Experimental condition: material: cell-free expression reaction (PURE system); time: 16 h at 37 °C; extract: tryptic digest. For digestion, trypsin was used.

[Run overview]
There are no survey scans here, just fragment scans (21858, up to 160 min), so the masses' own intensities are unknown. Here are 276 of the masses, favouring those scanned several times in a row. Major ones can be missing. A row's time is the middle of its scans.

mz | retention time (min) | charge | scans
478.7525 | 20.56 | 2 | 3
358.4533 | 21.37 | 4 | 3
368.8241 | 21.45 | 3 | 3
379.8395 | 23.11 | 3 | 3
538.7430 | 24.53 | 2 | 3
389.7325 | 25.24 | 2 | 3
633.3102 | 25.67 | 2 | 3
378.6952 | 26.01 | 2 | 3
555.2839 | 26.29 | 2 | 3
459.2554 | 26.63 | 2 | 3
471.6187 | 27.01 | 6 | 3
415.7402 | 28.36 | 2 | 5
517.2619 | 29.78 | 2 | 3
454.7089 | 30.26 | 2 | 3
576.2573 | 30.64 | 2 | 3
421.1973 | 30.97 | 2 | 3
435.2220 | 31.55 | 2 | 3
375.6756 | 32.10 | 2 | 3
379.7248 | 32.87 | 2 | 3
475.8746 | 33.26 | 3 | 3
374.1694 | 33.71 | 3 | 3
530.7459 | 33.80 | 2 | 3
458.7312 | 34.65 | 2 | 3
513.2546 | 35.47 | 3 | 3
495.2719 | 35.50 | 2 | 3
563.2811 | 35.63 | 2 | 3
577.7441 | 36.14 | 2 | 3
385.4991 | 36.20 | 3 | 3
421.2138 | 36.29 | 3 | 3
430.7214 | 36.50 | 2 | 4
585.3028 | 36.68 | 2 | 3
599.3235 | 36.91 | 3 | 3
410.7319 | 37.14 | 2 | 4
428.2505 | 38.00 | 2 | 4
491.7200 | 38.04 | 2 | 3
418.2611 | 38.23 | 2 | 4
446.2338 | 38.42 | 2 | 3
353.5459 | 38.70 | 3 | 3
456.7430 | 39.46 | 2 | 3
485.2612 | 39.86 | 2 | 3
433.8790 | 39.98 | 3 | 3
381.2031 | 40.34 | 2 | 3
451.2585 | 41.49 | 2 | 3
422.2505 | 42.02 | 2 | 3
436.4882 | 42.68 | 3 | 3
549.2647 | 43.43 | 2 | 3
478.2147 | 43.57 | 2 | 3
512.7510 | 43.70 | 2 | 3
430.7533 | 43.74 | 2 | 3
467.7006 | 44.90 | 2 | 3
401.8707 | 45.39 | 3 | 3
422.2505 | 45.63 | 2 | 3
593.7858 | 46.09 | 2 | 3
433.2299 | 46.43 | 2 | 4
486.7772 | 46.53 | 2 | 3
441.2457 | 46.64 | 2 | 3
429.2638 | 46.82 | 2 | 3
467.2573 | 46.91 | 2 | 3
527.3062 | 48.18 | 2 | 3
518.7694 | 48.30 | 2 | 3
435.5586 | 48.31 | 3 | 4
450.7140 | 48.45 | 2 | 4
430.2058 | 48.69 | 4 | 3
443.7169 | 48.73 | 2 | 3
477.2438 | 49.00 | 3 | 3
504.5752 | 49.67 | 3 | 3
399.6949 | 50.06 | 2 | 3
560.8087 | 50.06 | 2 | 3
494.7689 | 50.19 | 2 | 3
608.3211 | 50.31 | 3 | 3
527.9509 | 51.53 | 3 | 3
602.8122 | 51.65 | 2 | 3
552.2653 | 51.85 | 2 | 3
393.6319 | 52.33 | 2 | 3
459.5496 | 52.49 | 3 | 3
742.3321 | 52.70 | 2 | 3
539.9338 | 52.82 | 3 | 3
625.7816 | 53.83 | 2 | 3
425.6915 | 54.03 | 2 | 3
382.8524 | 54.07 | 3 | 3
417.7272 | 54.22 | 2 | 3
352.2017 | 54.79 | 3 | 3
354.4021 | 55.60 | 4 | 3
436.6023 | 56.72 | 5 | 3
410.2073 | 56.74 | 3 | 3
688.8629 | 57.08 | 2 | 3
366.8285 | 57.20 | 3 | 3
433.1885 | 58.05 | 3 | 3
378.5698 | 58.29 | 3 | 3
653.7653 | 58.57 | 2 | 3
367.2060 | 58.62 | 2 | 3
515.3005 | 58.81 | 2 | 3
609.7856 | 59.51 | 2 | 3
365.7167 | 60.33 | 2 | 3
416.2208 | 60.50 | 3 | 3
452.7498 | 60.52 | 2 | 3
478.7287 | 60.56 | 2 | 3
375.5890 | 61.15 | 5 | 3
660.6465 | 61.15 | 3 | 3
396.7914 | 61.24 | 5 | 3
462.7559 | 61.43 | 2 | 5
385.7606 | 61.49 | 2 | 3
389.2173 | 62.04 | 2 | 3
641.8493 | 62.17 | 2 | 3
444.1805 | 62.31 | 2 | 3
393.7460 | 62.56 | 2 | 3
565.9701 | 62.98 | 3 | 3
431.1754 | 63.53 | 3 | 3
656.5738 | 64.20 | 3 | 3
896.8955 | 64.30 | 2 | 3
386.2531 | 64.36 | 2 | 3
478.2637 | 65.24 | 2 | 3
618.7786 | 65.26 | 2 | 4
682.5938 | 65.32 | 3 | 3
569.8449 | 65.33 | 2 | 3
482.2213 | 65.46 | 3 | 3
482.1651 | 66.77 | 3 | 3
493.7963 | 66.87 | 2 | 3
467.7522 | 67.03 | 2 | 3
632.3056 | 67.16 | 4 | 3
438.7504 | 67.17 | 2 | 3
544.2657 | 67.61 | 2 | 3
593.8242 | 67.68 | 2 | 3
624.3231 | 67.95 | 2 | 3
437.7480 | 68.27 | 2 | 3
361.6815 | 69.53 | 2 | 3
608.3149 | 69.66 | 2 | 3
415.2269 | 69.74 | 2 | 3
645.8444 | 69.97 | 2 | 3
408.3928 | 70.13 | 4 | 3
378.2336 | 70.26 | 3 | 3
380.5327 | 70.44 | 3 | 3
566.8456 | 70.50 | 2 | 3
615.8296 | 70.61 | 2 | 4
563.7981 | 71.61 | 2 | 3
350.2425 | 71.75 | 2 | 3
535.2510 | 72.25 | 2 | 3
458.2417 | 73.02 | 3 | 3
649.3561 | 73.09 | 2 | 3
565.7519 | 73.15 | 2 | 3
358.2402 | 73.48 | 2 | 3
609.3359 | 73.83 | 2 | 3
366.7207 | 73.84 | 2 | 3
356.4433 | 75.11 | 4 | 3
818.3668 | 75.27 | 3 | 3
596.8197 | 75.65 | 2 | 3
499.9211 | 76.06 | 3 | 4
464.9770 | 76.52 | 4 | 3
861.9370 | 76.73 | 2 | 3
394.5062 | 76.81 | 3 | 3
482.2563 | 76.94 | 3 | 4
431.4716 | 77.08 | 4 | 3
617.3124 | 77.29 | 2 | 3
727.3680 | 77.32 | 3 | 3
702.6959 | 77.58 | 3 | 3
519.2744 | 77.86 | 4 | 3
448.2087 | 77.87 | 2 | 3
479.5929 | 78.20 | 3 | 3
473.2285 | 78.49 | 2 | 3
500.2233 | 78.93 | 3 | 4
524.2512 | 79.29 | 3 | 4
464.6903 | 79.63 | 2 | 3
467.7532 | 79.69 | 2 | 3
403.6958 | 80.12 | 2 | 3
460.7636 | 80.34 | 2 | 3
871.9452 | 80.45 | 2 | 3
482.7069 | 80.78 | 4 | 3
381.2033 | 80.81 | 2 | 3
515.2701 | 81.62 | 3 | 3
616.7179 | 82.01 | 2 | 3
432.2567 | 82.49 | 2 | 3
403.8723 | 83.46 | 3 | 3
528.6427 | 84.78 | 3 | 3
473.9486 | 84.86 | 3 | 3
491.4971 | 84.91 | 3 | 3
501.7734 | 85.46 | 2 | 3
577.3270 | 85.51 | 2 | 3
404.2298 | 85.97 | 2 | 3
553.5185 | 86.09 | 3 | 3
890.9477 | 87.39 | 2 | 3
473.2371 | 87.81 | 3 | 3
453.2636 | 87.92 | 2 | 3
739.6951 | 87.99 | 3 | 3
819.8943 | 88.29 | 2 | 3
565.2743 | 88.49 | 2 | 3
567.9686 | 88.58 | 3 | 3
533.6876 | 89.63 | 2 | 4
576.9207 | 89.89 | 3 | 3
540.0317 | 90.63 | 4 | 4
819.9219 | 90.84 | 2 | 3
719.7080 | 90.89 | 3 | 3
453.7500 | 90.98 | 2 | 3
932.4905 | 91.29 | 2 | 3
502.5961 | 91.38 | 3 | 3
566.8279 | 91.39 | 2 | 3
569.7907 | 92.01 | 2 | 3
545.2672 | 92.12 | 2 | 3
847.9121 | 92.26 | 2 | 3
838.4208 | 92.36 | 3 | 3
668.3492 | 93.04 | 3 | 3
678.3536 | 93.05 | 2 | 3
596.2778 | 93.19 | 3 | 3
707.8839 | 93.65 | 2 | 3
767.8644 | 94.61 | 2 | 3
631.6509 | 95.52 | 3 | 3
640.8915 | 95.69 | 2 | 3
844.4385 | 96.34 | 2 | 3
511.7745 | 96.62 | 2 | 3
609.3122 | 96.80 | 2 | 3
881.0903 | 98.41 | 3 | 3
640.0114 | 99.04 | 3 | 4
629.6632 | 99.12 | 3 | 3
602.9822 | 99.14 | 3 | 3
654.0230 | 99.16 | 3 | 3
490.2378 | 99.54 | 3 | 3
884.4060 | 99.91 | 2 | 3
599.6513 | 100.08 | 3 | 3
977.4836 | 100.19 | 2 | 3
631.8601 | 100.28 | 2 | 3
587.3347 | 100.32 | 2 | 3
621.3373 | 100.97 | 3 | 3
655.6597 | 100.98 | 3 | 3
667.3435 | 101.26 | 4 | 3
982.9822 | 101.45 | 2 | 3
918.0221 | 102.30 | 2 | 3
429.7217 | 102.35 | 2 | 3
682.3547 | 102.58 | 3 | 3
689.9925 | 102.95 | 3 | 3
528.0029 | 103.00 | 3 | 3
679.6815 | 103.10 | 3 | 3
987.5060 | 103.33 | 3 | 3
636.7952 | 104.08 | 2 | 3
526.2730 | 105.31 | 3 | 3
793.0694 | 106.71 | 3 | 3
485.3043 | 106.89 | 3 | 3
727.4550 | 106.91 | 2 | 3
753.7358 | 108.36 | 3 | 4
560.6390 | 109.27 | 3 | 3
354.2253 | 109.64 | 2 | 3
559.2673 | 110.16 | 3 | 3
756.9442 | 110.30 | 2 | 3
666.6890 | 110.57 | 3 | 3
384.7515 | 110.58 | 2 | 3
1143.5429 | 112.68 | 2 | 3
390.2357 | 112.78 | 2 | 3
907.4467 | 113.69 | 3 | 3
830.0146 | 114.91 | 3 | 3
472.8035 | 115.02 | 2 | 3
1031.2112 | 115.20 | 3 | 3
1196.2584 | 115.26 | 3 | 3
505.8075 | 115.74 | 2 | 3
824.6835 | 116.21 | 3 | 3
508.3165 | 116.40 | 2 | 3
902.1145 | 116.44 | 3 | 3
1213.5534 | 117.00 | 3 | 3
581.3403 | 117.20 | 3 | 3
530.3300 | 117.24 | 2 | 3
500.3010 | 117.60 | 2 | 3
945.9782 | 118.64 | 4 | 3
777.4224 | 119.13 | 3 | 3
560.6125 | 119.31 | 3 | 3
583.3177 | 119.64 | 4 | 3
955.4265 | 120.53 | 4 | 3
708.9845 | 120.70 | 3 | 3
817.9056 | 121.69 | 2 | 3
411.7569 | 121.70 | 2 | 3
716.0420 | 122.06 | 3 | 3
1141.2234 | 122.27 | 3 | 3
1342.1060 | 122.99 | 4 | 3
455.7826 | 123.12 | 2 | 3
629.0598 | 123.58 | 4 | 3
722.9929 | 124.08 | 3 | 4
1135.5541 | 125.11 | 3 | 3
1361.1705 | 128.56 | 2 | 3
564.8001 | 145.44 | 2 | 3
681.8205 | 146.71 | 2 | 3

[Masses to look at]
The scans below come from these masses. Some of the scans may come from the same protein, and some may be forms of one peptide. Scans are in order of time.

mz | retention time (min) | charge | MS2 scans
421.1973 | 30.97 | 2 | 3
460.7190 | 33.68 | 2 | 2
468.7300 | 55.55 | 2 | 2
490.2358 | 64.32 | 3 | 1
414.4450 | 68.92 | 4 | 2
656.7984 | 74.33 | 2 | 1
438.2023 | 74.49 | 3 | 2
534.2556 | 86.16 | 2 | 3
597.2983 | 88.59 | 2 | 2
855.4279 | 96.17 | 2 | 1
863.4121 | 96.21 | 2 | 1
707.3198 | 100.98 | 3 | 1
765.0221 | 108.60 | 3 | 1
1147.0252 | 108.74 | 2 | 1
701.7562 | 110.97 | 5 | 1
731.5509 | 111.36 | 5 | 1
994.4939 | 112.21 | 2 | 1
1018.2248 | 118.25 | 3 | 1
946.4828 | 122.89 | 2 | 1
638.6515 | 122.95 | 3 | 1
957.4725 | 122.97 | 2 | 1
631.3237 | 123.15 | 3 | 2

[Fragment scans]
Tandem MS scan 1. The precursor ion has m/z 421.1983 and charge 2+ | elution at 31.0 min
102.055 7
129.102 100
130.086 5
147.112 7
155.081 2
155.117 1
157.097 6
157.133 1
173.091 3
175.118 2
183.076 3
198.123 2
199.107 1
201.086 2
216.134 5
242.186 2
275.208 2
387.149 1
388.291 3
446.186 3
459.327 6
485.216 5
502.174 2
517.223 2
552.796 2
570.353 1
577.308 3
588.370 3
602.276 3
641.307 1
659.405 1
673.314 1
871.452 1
Best match: EAGVYM(+15.99)R [fairly high, 90%]
Assigned peaks:
175.118 → y1
485.216 → y3
641.307 → y5
201.086 → b2
577.308 → y5-CH4SO
183.076 → b2-H2O
102.055 → a1
173.091 → a2

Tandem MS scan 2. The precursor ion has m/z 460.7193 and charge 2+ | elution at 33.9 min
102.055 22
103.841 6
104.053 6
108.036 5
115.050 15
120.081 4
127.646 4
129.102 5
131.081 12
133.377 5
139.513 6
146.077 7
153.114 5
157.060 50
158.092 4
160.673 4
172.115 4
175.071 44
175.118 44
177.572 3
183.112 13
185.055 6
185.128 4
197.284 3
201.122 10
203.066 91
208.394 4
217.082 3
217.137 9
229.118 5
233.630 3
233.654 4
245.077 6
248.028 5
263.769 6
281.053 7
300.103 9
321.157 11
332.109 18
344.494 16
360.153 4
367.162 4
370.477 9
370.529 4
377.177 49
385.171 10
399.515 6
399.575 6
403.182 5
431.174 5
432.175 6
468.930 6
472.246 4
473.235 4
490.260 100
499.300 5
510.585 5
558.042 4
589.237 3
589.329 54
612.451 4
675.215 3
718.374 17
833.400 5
Best match: SDEVLSDR [high, 99%]
Assigned peaks:
175.118 → y1
377.177 → y3
490.260 → y4
589.329 → y5
718.374 → y6
833.400 → y7
203.066 → b2
332.109 → b3
431.174 → b4
158.092 → y1-NH3
360.153 → y3-NH3
472.246 → y4-H2O
473.235 → y4-NH3
185.055 → b2-H2O
175.071 → a2
403.182 → a4
183.112 → LS-H2O internal
201.122 → LS internal
217.082 → DE-CO internal
229.118 → EV internal
245.077 → DE internal
102.055 → imm E

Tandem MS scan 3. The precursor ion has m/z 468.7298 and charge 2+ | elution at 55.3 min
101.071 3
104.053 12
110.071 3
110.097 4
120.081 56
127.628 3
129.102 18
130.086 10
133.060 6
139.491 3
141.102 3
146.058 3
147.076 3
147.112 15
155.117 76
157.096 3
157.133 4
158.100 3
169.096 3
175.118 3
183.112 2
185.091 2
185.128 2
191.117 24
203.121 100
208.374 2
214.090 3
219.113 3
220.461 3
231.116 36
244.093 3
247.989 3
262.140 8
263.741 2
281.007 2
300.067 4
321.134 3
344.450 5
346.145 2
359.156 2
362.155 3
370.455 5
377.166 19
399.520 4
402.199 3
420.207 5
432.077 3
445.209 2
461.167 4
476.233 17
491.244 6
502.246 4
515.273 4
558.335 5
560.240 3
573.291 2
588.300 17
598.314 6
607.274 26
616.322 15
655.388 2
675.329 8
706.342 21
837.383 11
Best match: VMVMVDDK [high, 99%]
Assigned peaks:
147.112 → y1
262.140 → y2
377.166 → y3
476.233 → y4
607.274 → y5
706.342 → y6
837.383 → y7
231.116 → b2
129.102 → y1-H2O
130.086 → y1-NH3
359.156 → y3-H2O
203.121 → a2
346.145 → MVD internal
362.155 → MVM internal
445.209 → VMVD internal
461.167 → MVDD internal
104.053 → imm M
Looks chimeric with: MRLNTLSPAEGSK [z=3] - y4 420.207, y5 491.244, b4 515.273, y6 588.300, b5 616.322, y7 675.329

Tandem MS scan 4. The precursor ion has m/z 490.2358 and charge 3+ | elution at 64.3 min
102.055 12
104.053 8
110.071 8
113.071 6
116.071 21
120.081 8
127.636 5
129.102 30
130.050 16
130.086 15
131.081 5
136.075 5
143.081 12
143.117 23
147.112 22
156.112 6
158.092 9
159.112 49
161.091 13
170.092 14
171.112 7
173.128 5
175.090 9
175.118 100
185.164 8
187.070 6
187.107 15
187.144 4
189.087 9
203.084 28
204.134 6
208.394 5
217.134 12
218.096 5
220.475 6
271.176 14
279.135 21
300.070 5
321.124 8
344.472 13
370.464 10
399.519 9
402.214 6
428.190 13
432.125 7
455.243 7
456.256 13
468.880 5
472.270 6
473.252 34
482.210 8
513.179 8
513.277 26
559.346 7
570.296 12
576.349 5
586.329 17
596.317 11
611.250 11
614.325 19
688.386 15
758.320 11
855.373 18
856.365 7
Best match: RAVEGTPFEC(+119.00)LK [fairly high, 90%]
Assigned peaks:
147.112 → y1
482.210 → y3
611.250 → y4
758.320 → y5
855.373 → y6
428.190 → y6^2
456.256 → b4
513.277 → b5
614.325 → b6
129.102 → y1-H2O
130.086 → y1-NH3
596.317 → b6-H2O
586.329 → a6
102.055 → imm E
120.081 → imm F

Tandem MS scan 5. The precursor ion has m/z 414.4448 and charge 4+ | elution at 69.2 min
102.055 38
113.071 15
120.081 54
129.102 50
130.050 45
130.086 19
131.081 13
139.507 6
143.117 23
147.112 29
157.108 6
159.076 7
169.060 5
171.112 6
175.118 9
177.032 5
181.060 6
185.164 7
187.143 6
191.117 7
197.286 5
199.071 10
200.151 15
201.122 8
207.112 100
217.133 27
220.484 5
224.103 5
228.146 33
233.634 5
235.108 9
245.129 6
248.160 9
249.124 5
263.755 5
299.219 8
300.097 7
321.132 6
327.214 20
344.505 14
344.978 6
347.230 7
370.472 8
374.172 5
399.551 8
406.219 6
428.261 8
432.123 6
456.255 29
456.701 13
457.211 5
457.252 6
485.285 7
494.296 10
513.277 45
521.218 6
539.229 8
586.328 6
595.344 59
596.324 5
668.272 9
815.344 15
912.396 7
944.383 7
Compared with scan 4, the neutral mass is about 186.06 Da heavier. Shared peaks include scan 4's b4, b5 and y1. Shifted by that mass, divided by the ion's charge: scan 4's y3 to 668.272, y5 to 944.383, y6^2 to 521.218.
Best match: RAVEGTPFEC(+305.07)LK [fairly high, 85%]; else something unlisted [very low, 15%]
Assigned peaks:
147.112 → y1
668.272 → y3
944.383 → y5
521.218 → y6^2
228.146 → b2
327.214 → b3
456.255 → b4
513.277 → b5
129.102 → y1-H2O
130.086 → y1-NH3
200.151 → a2
299.219 → a3
428.261 → a4
485.285 → a5
374.172 → PFE internal
102.055 → imm E
120.081 → imm F

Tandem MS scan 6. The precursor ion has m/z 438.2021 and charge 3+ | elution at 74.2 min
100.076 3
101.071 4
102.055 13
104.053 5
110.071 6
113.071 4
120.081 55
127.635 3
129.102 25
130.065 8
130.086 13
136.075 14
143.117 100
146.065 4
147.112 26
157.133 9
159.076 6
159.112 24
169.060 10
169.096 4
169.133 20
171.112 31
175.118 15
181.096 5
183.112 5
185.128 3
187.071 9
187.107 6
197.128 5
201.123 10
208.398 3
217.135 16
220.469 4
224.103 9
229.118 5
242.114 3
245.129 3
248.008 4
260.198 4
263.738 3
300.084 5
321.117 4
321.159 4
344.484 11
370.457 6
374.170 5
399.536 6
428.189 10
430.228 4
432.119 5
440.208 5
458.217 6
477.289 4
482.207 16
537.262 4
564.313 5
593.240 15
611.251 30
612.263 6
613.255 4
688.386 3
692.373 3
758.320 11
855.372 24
Compared with scan 4, the neutral mass is about 156.10 Da lighter. Recurring here: scan 4's y1, y3, y4, y5, y6 and y6^2. Shifted by that mass: that scan's b6 to 458.217 (b5 here).
Best match: AVEGTPFEC(+119.00)LK [fairly high, 90%]
Assigned peaks:
147.112 → y1
260.198 → y2
482.207 → y3
611.251 → y4
758.320 → y5
855.372 → y6
428.189 → y6^2
171.112 → b2
458.217 → b5
129.102 → y1-H2O
130.086 → y1-NH3
593.240 → y4-H2O
440.208 → b5-H2O
537.262 → b6-H2O
143.117 → a2
430.228 → a5
159.076 → GT internal
169.060 → EG-H2O internal
187.071 → EG internal
201.123 → VE-CO internal
217.135 → PF-CO internal
229.118 → VE internal
245.129 → PF internal
374.170 → PFE internal
102.055 → imm E
120.081 → imm F

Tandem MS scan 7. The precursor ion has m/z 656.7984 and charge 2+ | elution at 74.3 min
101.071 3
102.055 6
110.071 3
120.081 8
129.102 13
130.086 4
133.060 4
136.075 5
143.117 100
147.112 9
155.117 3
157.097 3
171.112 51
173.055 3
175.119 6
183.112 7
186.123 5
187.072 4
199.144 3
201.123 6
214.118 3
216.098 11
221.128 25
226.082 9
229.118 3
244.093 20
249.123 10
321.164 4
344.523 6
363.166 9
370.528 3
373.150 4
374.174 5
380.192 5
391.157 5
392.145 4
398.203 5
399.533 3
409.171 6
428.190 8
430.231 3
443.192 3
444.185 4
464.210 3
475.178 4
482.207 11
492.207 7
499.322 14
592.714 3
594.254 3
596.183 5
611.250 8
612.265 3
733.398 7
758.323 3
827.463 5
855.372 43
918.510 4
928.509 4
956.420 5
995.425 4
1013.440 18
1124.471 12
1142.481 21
Same neutral mass as scan 6, in a different charge state and at about the same time. Recurring here: that scan's b2, y1, y3, y4, y5, y6 and y6^2.
Best match: AVEGTPFEC(+119.00)LK [fairly high, 90%]
Assigned peaks:
147.112 → y1
482.207 → y3
611.250 → y4
758.323 → y5
855.372 → y6
428.190 → y6^2
956.420 → y7
1013.440 → y8
1142.481 → y9
171.112 → b2
129.102 → y1-H2O
130.086 → y1-NH3
995.425 → y8-H2O
1124.471 → y9-H2O
143.117 → a2
187.072 → EG internal
201.123 → VE-CO internal
229.118 → VE internal
596.183 → PFEC(+119.00) internal
102.055 → imm E
120.081 → imm F

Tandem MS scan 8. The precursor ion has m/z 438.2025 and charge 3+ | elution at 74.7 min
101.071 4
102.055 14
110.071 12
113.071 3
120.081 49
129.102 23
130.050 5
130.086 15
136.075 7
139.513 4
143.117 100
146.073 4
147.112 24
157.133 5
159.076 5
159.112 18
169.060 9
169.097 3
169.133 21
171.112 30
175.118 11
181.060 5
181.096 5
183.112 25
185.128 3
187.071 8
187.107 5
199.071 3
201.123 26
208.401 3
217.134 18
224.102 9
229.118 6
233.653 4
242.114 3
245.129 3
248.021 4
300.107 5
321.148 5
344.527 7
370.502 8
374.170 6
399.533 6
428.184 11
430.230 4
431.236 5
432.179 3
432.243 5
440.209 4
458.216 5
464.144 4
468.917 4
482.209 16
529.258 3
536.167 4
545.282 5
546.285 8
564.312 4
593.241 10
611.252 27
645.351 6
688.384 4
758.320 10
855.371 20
Same precursor as scan 6. The peaks in common include that scan's b2, b5, y1, y3, y4, y5, y6 and y6^2.
Best match: AVEGTPFEC(+119.00)LK [fairly high, 90%]
Assigned peaks:
147.112 → y1
482.209 → y3
611.252 → y4
758.320 → y5
855.371 → y6
428.184 → y6^2
171.112 → b2
458.216 → b5
129.102 → y1-H2O
130.086 → y1-NH3
593.241 → y4-H2O
440.209 → b5-H2O
143.117 → a2
430.230 → a5
159.076 → GT internal
169.060 → EG-H2O internal
187.071 → EG internal
201.123 → VE-CO internal
217.134 → PF-CO internal
229.118 → VE internal
245.129 → PF internal
374.170 → PFE internal
102.055 → imm E
120.081 → imm F

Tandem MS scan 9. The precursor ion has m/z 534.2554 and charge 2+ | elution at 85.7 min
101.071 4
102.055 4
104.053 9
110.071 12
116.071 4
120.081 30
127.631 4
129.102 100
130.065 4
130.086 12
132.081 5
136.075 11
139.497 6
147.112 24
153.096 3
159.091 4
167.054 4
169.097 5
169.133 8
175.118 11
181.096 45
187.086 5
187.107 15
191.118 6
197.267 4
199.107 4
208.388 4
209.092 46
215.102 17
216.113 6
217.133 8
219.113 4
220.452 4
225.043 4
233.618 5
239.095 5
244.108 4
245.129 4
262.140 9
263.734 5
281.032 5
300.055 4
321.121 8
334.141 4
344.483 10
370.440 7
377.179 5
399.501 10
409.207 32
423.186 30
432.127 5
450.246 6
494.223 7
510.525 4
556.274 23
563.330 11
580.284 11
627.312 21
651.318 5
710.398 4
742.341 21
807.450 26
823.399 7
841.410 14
Best match: EPVDAFFDK [high, 99%]
Assigned peaks:
147.112 → y1
262.140 → y2
409.207 → y3
556.274 → y4
627.312 → y5
742.341 → y6
841.410 → y7
129.102 → y1-H2O
130.086 → y1-NH3
823.399 → y7-H2O
209.092 → b2-H2O
423.186 → b4-H2O
494.223 → b5-H2O
102.055 → a1
199.107 → a2
334.141 → DAF internal
120.081 → imm F

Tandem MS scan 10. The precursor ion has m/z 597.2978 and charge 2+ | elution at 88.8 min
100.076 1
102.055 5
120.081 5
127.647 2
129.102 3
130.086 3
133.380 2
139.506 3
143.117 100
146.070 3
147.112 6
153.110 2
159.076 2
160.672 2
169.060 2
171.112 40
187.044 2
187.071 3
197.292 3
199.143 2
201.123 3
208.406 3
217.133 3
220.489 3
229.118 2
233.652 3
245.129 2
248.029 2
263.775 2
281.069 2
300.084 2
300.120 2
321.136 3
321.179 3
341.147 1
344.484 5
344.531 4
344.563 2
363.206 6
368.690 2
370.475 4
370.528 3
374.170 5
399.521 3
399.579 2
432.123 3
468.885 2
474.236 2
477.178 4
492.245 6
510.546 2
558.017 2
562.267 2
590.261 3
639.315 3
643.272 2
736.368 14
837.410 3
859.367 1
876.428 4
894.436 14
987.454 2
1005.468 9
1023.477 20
Relative to scan 7, this peptide measures about 119.00 Da lighter. The peaks in common include that scan's b2 and y1. Shifted by that mass, divided by the ion's charge: that scan's y3 to 363.206, y4 to 492.245, y5 to 639.315, y6 to 736.368, y6^2 to 368.690.
Best match: AVEGTPFECLK [high, 99%]
Assigned peaks:
147.112 → y1
363.206 → y3
492.245 → y4
639.315 → y5
736.368 → y6
368.690 → y6^2
837.410 → y7
894.436 → y8
1023.477 → y9
171.112 → b2
129.102 → y1-H2O
130.086 → y1-NH3
474.236 → y4-H2O
876.428 → y8-H2O
1005.468 → y9-H2O
143.117 → a2
159.076 → GT internal
169.060 → EG-H2O internal
187.071 → EG internal
201.123 → VE-CO internal
217.133 → PF-CO internal
229.118 → VE internal
245.129 → PF internal
374.170 → PFE internal
477.178 → PFEC internal
590.261 → PFECL internal
102.055 → imm E
120.081 → imm F

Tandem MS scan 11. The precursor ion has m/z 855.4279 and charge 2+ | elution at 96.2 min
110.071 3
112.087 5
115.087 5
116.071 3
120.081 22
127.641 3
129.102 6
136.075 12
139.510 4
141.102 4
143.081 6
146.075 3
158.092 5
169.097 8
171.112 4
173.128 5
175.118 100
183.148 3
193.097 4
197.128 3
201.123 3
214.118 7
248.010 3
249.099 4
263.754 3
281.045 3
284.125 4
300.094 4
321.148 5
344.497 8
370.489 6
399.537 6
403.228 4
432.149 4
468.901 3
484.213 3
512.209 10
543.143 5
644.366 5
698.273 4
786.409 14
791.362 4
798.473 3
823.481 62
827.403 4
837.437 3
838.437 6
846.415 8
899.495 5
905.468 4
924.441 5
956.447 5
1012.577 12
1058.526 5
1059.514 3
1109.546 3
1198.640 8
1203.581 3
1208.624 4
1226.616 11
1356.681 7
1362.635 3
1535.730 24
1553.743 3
Best match: AAAFEGELIPASQIDR with a sodium ion in place of a proton (+21.982 Da) (unlocalised) [fairly high, 90%]
Assigned peaks:
175.118 → y1
403.228 → y3
786.409 → y7
899.495 → y8
1012.577 → y9
1198.640 → y11
143.081 → b2
214.118 → b3
512.209 → b5
698.273 → b7
924.441 → b9
1535.730 → b15
158.092 → y1-NH3
115.087 → a2
484.213 → a5
846.415 → precursor-H2O^2
141.102 → PA-CO internal
169.097 → PA internal
112.087 → imm R-NH3
120.081 → imm F

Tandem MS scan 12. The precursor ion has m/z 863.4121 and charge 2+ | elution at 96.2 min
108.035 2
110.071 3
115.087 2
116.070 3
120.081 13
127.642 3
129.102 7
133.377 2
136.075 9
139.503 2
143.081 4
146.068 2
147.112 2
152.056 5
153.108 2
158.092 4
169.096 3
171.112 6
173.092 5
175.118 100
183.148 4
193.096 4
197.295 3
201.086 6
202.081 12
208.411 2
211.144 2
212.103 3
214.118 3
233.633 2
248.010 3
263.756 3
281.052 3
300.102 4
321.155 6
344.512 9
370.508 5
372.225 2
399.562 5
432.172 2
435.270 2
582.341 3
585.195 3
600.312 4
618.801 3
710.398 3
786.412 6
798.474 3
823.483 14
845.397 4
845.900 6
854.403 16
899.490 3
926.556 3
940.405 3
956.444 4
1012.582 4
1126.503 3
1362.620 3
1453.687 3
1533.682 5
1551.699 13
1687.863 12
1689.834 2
Best match: AAAFEGELIPASQIDR with a calcium ion in place of two protons (+37.947 Da) (unlocalised) [low, 40%]; else something unlisted [low, 60%]
Assigned peaks:
175.118 → y1
786.412 → y7
899.490 → y8
1012.582 → y9
143.081 → b2
214.118 → b3
585.195 → b6
940.405 → b9
1551.699 → b15
158.092 → y1-NH3
600.312 → y5-H2O
1533.682 → b15-H2O
115.087 → a2
854.403 → precursor-H2O^2
169.096 → PA internal
183.148 → IP-CO internal
211.144 → IP internal
120.081 → imm F

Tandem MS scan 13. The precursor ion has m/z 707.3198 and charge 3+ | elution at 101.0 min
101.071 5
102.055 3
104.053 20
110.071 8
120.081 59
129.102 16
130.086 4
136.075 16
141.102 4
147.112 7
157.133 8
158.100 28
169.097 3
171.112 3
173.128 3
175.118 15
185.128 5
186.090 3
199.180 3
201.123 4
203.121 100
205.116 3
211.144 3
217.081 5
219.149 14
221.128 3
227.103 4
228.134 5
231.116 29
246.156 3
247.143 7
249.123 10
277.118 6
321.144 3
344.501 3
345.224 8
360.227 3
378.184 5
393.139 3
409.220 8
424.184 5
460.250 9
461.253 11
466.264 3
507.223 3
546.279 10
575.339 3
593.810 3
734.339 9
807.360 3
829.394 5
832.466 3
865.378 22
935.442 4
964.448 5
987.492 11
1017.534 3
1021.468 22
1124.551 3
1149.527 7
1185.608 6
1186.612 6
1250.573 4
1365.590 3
Best match: MVFEFTDTQGVMGMHYAR [high, 99%]
Assigned peaks:
175.118 → y1
246.156 → y2
409.220 → y3
205.116 → y3^2
546.279 → y4
734.339 → y6
865.378 → y7
964.448 → y8
1021.468 → y9
1149.527 → y10
1250.573 → y11
1365.590 → y12
807.360 → y14^2
231.116 → b2
378.184 → b3
507.223 → b4
203.121 → a2
217.081 → TD internal
219.149 → VF-CO internal
221.128 → FT-CO internal
247.143 → VF internal
249.123 → FT internal
277.118 → FE internal
424.184 → FEF internal
101.071 → imm Q
102.055 → imm E
104.053 → imm M
110.071 → imm H
120.081 → imm F
136.075 → imm Y

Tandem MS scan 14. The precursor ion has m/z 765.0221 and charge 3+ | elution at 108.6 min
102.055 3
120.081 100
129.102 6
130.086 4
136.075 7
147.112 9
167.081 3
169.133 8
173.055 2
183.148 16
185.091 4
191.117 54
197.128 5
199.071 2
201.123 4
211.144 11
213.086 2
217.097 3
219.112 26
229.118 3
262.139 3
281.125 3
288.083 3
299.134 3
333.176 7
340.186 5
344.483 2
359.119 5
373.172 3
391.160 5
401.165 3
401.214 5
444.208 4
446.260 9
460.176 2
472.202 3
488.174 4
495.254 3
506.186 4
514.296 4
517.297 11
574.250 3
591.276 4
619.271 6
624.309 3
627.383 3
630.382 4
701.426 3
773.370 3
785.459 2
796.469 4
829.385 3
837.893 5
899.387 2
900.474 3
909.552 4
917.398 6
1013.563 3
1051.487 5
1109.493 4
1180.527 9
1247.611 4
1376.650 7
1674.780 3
Best match: FAGDDLPSNPVAC(+305.07)ALAIADK [fairly high, 90%]
Assigned peaks:
147.112 → y1
262.139 → y2
333.176 → y3
446.260 → y4
517.297 → y5
630.382 → y6
1109.493 → y8
1180.527 → y9
1376.650 → y11
1674.780 → y14
837.893 → y14^2
219.112 → b2
391.160 → b4
506.186 → b5
619.271 → b6
917.398 → b9
129.102 → y1-H2O
130.086 → y1-NH3
829.385 → y14-NH3^2
488.174 → b5-H2O
899.387 → b9-H2O
191.117 → a2
591.276 → a6
167.081 → PS-H2O internal
169.133 → PV-CO internal
173.055 → GD internal
183.148 → LP-CO internal
185.091 → PS internal
197.128 → PV internal
201.123 → DL-CO internal
211.144 → LP internal
229.118 → DL internal
281.125 → PSN-H2O internal
288.083 → GDD internal
299.134 → PSN internal
359.119 → AGDD internal
401.165 → GDDL internal
495.254 → PSNPV internal
120.081 → imm F

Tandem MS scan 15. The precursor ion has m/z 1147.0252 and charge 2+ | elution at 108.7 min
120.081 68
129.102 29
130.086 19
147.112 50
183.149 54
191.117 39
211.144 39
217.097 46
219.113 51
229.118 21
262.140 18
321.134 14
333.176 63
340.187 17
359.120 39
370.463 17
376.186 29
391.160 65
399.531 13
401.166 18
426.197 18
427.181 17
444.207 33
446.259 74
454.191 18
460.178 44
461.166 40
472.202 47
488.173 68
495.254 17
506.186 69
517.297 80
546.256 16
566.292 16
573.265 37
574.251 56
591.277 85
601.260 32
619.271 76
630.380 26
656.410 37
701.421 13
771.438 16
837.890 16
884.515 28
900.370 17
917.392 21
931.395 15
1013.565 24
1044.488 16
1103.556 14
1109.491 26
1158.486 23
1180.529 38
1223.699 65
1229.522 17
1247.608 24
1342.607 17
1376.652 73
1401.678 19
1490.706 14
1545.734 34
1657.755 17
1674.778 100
The same neutral mass as scan 14, at another charge and at about the same time. Shared peaks include that scan's y4, y5, y6, y8, y9, y11, y14 and y14^2.
Best match: FAGDDLPSNPVAC(+305.07)ALAIADK [fairly high, 90%]
Assigned peaks:
147.112 → y1
262.140 → y2
333.176 → y3
446.259 → y4
517.297 → y5
630.380 → y6
701.421 → y7
1109.491 → y8
1180.529 → y9
1376.652 → y11
1490.706 → y12
1674.778 → y14
837.890 → y14^2
219.113 → b2
391.160 → b4
506.186 → b5
619.271 → b6
917.392 → b9
129.102 → y1-H2O
130.086 → y1-NH3
1657.755 → y14-NH3
488.173 → b5-H2O
601.260 → b6-H2O
900.370 → b9-NH3
191.117 → a2
591.277 → a6
183.149 → LP-CO internal
211.144 → LP internal
229.118 → DL internal
359.120 → AGDD internal
401.166 → GDDL internal
495.254 → PSNPV internal
566.292 → PSNPVA internal
120.081 → imm F

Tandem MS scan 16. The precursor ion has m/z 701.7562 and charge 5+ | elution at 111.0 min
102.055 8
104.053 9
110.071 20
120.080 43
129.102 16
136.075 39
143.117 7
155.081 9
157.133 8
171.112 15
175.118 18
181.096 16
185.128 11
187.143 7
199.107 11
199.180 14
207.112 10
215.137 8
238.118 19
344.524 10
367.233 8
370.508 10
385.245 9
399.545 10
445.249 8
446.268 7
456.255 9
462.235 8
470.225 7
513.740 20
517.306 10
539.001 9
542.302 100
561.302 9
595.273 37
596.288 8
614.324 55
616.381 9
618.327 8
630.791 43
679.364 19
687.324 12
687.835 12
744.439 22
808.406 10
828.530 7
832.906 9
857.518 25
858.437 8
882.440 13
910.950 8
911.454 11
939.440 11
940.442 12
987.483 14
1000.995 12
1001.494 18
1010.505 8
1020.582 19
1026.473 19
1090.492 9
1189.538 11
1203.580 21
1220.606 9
Best match: RAVEGTPFECLKDAFVGPTLIAYSMEHPGAAAR [high, 99%]
Assigned peaks:
175.118 → y1
445.249 → y5
542.302 → y6
679.364 → y7
808.406 → y8
939.440 → y9
470.225 → y9^2
1026.473 → y10
513.740 → y10^2
1189.538 → y11
595.273 → y11^2
630.791 → y12^2
456.255 → b4
614.324 → b6
858.437 → b8
987.483 → b9
1090.492 → b10
1203.580 → b11
832.906 → b15^2
882.440 → b16^2
910.950 → b17^2
1000.995 → b19-H2O^2
1001.494 → b19-NH3^2
143.117 → AV-CO internal
155.081 → GP internal
157.133 → IA-CO internal
171.112 → AV internal
181.096 → TP-H2O internal
185.128 → IA internal
187.143 → TL-CO internal
199.107 → TP internal
215.137 → TL internal
462.235 → KDAF internal
102.055 → imm E
104.053 → imm M
110.071 → imm H
120.080 → imm F
136.075 → imm Y
911.454 → b17^2 M+1
940.442 → y9 M+1

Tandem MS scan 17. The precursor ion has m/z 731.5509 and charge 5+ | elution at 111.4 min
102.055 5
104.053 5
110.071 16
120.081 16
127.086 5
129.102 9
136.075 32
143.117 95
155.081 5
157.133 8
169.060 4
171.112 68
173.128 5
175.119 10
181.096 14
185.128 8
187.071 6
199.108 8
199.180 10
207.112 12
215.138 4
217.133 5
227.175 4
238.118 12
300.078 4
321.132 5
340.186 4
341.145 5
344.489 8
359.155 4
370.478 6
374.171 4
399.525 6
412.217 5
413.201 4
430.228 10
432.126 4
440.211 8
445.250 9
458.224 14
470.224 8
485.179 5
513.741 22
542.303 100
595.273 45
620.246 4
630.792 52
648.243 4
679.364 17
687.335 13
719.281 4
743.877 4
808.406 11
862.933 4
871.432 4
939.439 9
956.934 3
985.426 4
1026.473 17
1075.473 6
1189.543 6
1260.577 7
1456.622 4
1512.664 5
Best match: AVEGTPFEC(+305.07)LKDAFVGPTLIAYSMEHPGAAAR [very low, 35%]; else something unlisted [medium, 65%]
Assigned peaks:
175.119 → y1
445.250 → y5
542.303 → y6
679.364 → y7
340.186 → y7^2
808.406 → y8
939.439 → y9
470.224 → y9^2
1026.473 → y10
513.741 → y10^2
1189.543 → y11
595.273 → y11^2
1260.577 → y12
630.792 → y12^2
687.335 → y13^2
743.877 → y14^2
871.432 → y17^2
171.112 → b2
458.224 → b5
956.934 → b15^2
985.426 → b16^2
862.933 → y17-NH3^2
440.211 → b5-H2O
1075.473 → b18-H2O^2
143.117 → a2
430.228 → a5
127.086 → GP-CO internal
155.081 → GP internal
157.133 → IA-CO internal
169.060 → EG-H2O internal
181.096 → TP-H2O internal
185.128 → IA internal
187.071 → EG internal
199.108 → TP internal
199.180 → LI-CO internal
215.138 → TL internal
227.175 → LI internal
374.171 → PFE internal
485.179 → SMEH internal
102.055 → imm E
104.053 → imm M
110.071 → imm H
120.081 → imm F
136.075 → imm Y

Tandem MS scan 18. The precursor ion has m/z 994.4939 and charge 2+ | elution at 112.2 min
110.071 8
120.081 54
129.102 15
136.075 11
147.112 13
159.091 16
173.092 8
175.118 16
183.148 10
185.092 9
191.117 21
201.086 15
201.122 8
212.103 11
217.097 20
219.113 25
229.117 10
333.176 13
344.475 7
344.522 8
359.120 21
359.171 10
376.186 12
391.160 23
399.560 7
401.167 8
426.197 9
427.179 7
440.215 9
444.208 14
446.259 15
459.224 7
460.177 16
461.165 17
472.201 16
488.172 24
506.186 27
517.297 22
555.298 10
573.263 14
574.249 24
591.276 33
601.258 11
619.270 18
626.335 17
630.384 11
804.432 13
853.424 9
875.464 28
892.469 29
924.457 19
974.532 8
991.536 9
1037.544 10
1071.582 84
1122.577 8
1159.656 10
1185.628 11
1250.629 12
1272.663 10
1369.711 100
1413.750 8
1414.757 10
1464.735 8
Compared with scan 15, this peptide measures about 305.06 Da lighter. Recurring here: that scan's b4, b5, b6, y1, y3, y4, y5 and y6. Moved by the same mass: scan 15's y8 to 804.432, y9 to 875.464, y11 to 1071.582, y12 to 1185.628, y14 to 1369.711.
Best match: FAGDDLPSNPVACALAIADK [high, 99%]
Assigned peaks:
147.112 → y1
333.176 → y3
446.259 → y4
517.297 → y5
630.384 → y6
804.432 → y8
875.464 → y9
974.532 → y10
1071.582 → y11
1185.628 → y12
1272.663 → y13
1369.711 → y14
219.113 → b2
391.160 → b4
506.186 → b5
619.270 → b6
129.102 → y1-H2O
488.172 → b5-H2O
601.258 → b6-H2O
191.117 → a2
591.276 → a6
185.092 → PS internal
201.122 → DL-CO internal
212.103 → NP internal
229.117 → DL internal
359.120 → AGDD internal
359.171 → ACAL internal
401.167 → GDDL internal
555.298 → PVACAL internal
120.081 → imm F

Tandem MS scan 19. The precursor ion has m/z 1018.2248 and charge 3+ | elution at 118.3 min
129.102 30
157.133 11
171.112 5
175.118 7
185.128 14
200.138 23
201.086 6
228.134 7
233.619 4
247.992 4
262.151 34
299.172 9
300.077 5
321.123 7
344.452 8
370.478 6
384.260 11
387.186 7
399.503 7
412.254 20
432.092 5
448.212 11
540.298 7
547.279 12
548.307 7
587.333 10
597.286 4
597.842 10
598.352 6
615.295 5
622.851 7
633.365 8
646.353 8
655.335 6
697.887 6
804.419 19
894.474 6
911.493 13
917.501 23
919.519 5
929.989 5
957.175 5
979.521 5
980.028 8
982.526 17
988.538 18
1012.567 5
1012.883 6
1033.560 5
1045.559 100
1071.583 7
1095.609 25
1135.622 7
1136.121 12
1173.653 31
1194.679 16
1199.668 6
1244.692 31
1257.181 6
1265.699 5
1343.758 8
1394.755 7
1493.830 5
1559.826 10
Best match: ALNLQDKQAIVAEVSEVAKGALSAVVADSR [high, 99%]
Assigned peaks:
175.118 → y1
262.151 → y2
448.212 → y4
547.279 → y5
646.353 → y6
804.419 → y8
917.501 → y9
988.538 → y10
1045.559 → y11
1173.653 → y12
587.333 → y12^2
1244.692 → y13
622.851 → y13^2
1343.758 → y14
1559.826 → y16
894.474 → y18^2
929.989 → y19^2
979.521 → y20^2
1071.583 → y22^2
1135.622 → y23^2
1199.668 → y24^2
1257.181 → y25^2
185.128 → b2
299.172 → b3
412.254 → b4
655.335 → b6
911.493 → b8
982.526 → b9
1095.609 → b10
548.307 → b10^2
1194.679 → b11
597.842 → b11^2
1265.699 → b12
633.365 → b12^2
1394.755 → b13
697.887 → b13^2
1493.830 → b14
157.133 → a2
384.260 → a4
171.112 → VA internal
200.138 → AK internal
201.086 → AE internal
228.134 → LN internal
387.186 → AEVS internal
980.028 → y20^2 M+1
1136.121 → y23^2 M+1

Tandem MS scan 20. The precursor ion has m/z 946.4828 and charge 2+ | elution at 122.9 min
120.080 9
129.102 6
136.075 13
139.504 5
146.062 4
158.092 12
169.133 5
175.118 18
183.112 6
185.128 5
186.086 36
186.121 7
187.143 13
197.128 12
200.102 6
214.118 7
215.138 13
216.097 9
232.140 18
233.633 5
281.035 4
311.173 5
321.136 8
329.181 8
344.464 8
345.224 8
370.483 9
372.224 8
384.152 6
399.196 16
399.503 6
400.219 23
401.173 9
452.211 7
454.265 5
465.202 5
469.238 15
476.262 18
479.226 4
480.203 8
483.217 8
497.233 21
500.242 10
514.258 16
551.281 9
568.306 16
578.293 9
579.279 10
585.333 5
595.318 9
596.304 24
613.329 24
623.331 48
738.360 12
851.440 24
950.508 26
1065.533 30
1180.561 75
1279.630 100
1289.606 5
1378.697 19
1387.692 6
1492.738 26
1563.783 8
Best match: LTNANVVDDVIDFMLGR [high, 99%]
Assigned peaks:
175.118 → y1
232.140 → y2
345.224 → y3
476.262 → y4
623.331 → y5
738.360 → y6
851.440 → y7
950.508 → y8
1065.533 → y9
1180.561 → y10
1279.630 → y11
1378.697 → y12
1492.738 → y13
1563.783 → y14
215.138 → b2
329.181 → b3
400.219 → b4
514.258 → b5
613.329 → b6
158.092 → y1-NH3
197.128 → b2-H2O
311.173 → b3-H2O
497.233 → b5-NH3
595.318 → b6-H2O
596.304 → b6-NH3
187.143 → a2
372.224 → a4
585.333 → a6
186.086 → NA internal
186.121 → NV-CO internal
214.118 → NV internal
216.097 → TN internal
399.196 → NANV internal
401.173 → TNAN internal
120.080 → imm F

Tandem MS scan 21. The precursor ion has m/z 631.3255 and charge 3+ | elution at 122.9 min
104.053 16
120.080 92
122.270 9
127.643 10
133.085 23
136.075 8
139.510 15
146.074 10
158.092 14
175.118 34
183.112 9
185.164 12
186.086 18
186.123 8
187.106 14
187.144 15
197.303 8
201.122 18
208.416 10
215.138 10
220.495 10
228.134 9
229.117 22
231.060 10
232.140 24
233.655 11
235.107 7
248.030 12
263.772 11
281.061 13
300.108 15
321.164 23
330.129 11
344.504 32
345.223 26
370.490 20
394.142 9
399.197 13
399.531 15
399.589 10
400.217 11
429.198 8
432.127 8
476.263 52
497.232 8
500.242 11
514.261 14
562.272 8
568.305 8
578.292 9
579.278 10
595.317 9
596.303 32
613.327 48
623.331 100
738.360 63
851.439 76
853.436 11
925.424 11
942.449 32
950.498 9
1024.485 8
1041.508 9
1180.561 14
Same neutral mass as scan 20, in a different charge state and at about the same time. The peaks in common include scan 20's y1, y2, y3, y4, y5, y6, y7 and y10.
Best match: LTNANVVDDVIDFMLGR [high, 99%]
Assigned peaks:
175.118 → y1
232.140 → y2
345.223 → y3
476.263 → y4
623.331 → y5
738.360 → y6
851.439 → y7
1180.561 → y10
215.138 → b2
400.217 → b4
514.261 → b5
613.327 → b6
942.449 → b9
1041.508 → b10
158.092 → y1-NH3
497.232 → b5-NH3
595.317 → b6-H2O
596.303 → b6-NH3
925.424 → b9-NH3
1024.485 → b10-NH3
187.144 → a2
186.086 → NA internal
201.122 → ID-CO internal
229.117 → ID internal
231.060 → DD internal
330.129 → VDD internal
394.142 → DFM internal
399.197 → NANV internal
429.198 → VVDD internal
104.053 → imm M
120.080 → imm F

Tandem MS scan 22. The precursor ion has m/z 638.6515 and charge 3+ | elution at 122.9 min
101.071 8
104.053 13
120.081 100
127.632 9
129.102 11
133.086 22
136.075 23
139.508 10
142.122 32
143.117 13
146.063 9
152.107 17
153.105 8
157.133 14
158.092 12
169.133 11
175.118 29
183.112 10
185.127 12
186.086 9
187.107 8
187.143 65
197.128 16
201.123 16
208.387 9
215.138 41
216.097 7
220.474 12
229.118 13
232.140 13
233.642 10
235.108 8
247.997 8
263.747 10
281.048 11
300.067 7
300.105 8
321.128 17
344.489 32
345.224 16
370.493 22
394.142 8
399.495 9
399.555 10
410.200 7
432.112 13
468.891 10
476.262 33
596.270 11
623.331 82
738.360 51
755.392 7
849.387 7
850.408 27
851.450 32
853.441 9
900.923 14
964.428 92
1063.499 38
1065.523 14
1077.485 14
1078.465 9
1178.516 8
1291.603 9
Relative to scan 21, the neutral mass is about 21.98 Da heavier. Shared peaks include scan 21's b2, y1, y2, y3, y4, y5, y6 and y7. Shifted by that mass: scan 21's b9 to 964.428, b10 to 1063.499.
Best match: LTNANVVDDVIDFMLGR + a sodium ion in place of a proton (+21.982 Da) (site open) [fairly high, 90%]
Assigned peaks:
175.118 → y1
232.140 → y2
345.224 → y3
476.262 → y4
623.331 → y5
738.360 → y6
851.450 → y7
1065.523 → y9
850.408 → y15^2
900.923 → y16^2
215.138 → b2
964.428 → b9
1063.499 → b10
1291.603 → b12
158.092 → y1-NH3
197.128 → b2-H2O
187.143 → a2
186.086 → NA internal
201.123 → ID-CO internal
216.097 → TN internal
229.118 → ID internal
394.142 → DFM internal
104.053 → imm M
120.081 → imm F

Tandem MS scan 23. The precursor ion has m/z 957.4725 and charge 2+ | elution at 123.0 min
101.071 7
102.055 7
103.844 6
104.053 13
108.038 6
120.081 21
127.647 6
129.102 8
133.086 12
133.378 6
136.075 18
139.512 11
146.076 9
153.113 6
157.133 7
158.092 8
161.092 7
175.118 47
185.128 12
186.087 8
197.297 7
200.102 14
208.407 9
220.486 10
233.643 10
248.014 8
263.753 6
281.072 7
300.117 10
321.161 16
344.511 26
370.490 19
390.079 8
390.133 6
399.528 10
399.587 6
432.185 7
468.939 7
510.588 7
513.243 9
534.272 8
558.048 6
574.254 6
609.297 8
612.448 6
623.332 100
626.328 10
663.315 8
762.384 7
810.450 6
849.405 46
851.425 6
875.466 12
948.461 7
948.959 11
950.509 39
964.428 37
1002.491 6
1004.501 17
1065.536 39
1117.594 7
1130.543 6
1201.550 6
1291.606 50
Same neutral mass and time as scan 22, whose b9, b12, y5 and y9 are here too. So this is probably the same peptide, though this scan can't settle it alone.
Best match: unassigned

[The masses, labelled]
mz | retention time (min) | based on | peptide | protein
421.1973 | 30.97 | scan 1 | EAGVYM(+15.99)R | rplJ
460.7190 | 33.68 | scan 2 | SDEVLSDR | glyS
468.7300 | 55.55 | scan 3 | VMVMVDDK | glyS
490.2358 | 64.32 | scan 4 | RAVEGTPFEC(+119.00)LK | rplJ
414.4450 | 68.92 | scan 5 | RAVEGTPFEC(+305.07)LK | rplJ
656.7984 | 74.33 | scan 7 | AVEGTPFEC(+119.00)LK | rplJ
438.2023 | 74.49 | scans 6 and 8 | AVEGTPFEC(+119.00)LK | rplJ
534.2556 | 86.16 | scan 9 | EPVDAFFDK | glyS
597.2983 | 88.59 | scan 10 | AVEGTPFECLK | rplJ
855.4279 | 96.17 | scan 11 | AAAFEGELIPASQIDR and a sodium ion in place of a proton (+21.982 Da), position not fixed by the fragments | rplJ
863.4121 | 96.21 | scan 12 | AAAFEGELIPASQIDR + a calcium ion in place of two protons (+37.947 Da) (site open) (only a guess) | rplJ, if the peptide is right
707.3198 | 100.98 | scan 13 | MVFEFTDTQGVMGMHYAR | glyS
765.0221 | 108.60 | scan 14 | FAGDDLPSNPVAC(+305.07)ALAIADK | glyS
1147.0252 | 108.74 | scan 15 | FAGDDLPSNPVAC(+305.07)ALAIADK | glyS
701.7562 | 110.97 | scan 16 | RAVEGTPFECLKDAFVGPTLIAYSMEHPGAAAR | rplJ
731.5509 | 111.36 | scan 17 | AVEGTPFEC(+305.07)LKDAFVGPTLIAYSMEHPGAAAR (only a guess) | rplJ, if the peptide is right
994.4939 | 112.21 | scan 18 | FAGDDLPSNPVACALAIADK | glyS
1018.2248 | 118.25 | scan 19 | ALNLQDKQAIVAEVSEVAKGALSAVVADSR | rplJ
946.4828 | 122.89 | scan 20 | LTNANVVDDVIDFMLGR | glyS
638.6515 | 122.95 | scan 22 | LTNANVVDDVIDFMLGR, carrying a sodium ion in place of a proton (+21.982 Da) at an undetermined site | glyS
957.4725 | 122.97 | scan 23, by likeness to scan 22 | LTNANVVDDVIDFMLGR + a sodium ion in place of a proton (+21.982 Da) (site open) | glyS
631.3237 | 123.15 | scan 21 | LTNANVVDDVIDFMLGR | glyS

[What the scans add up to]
- Scans 1, 4, 5, 6, 7, 8, 10, 11, 16 and 19: 6 peptides of Large ribosomal subunit protein uL10 (rplJ, P0A7J5, Escherichia coli). These scans cover residues 2-31, 47-53, 62-94 and 110-125 of its 165 residues. Scans 12 and 17 may belong here too.
- Scans 2, 3, 9, 13, 14, 15, 18, 20, 21 and 22: 6 peptides of Glycine--tRNA ligase beta subunit (glyS, P00961, Escherichia coli). These scans cover residues 401-418, 438-457, 515-531, 593-600 and 646-662 of its 689 residues.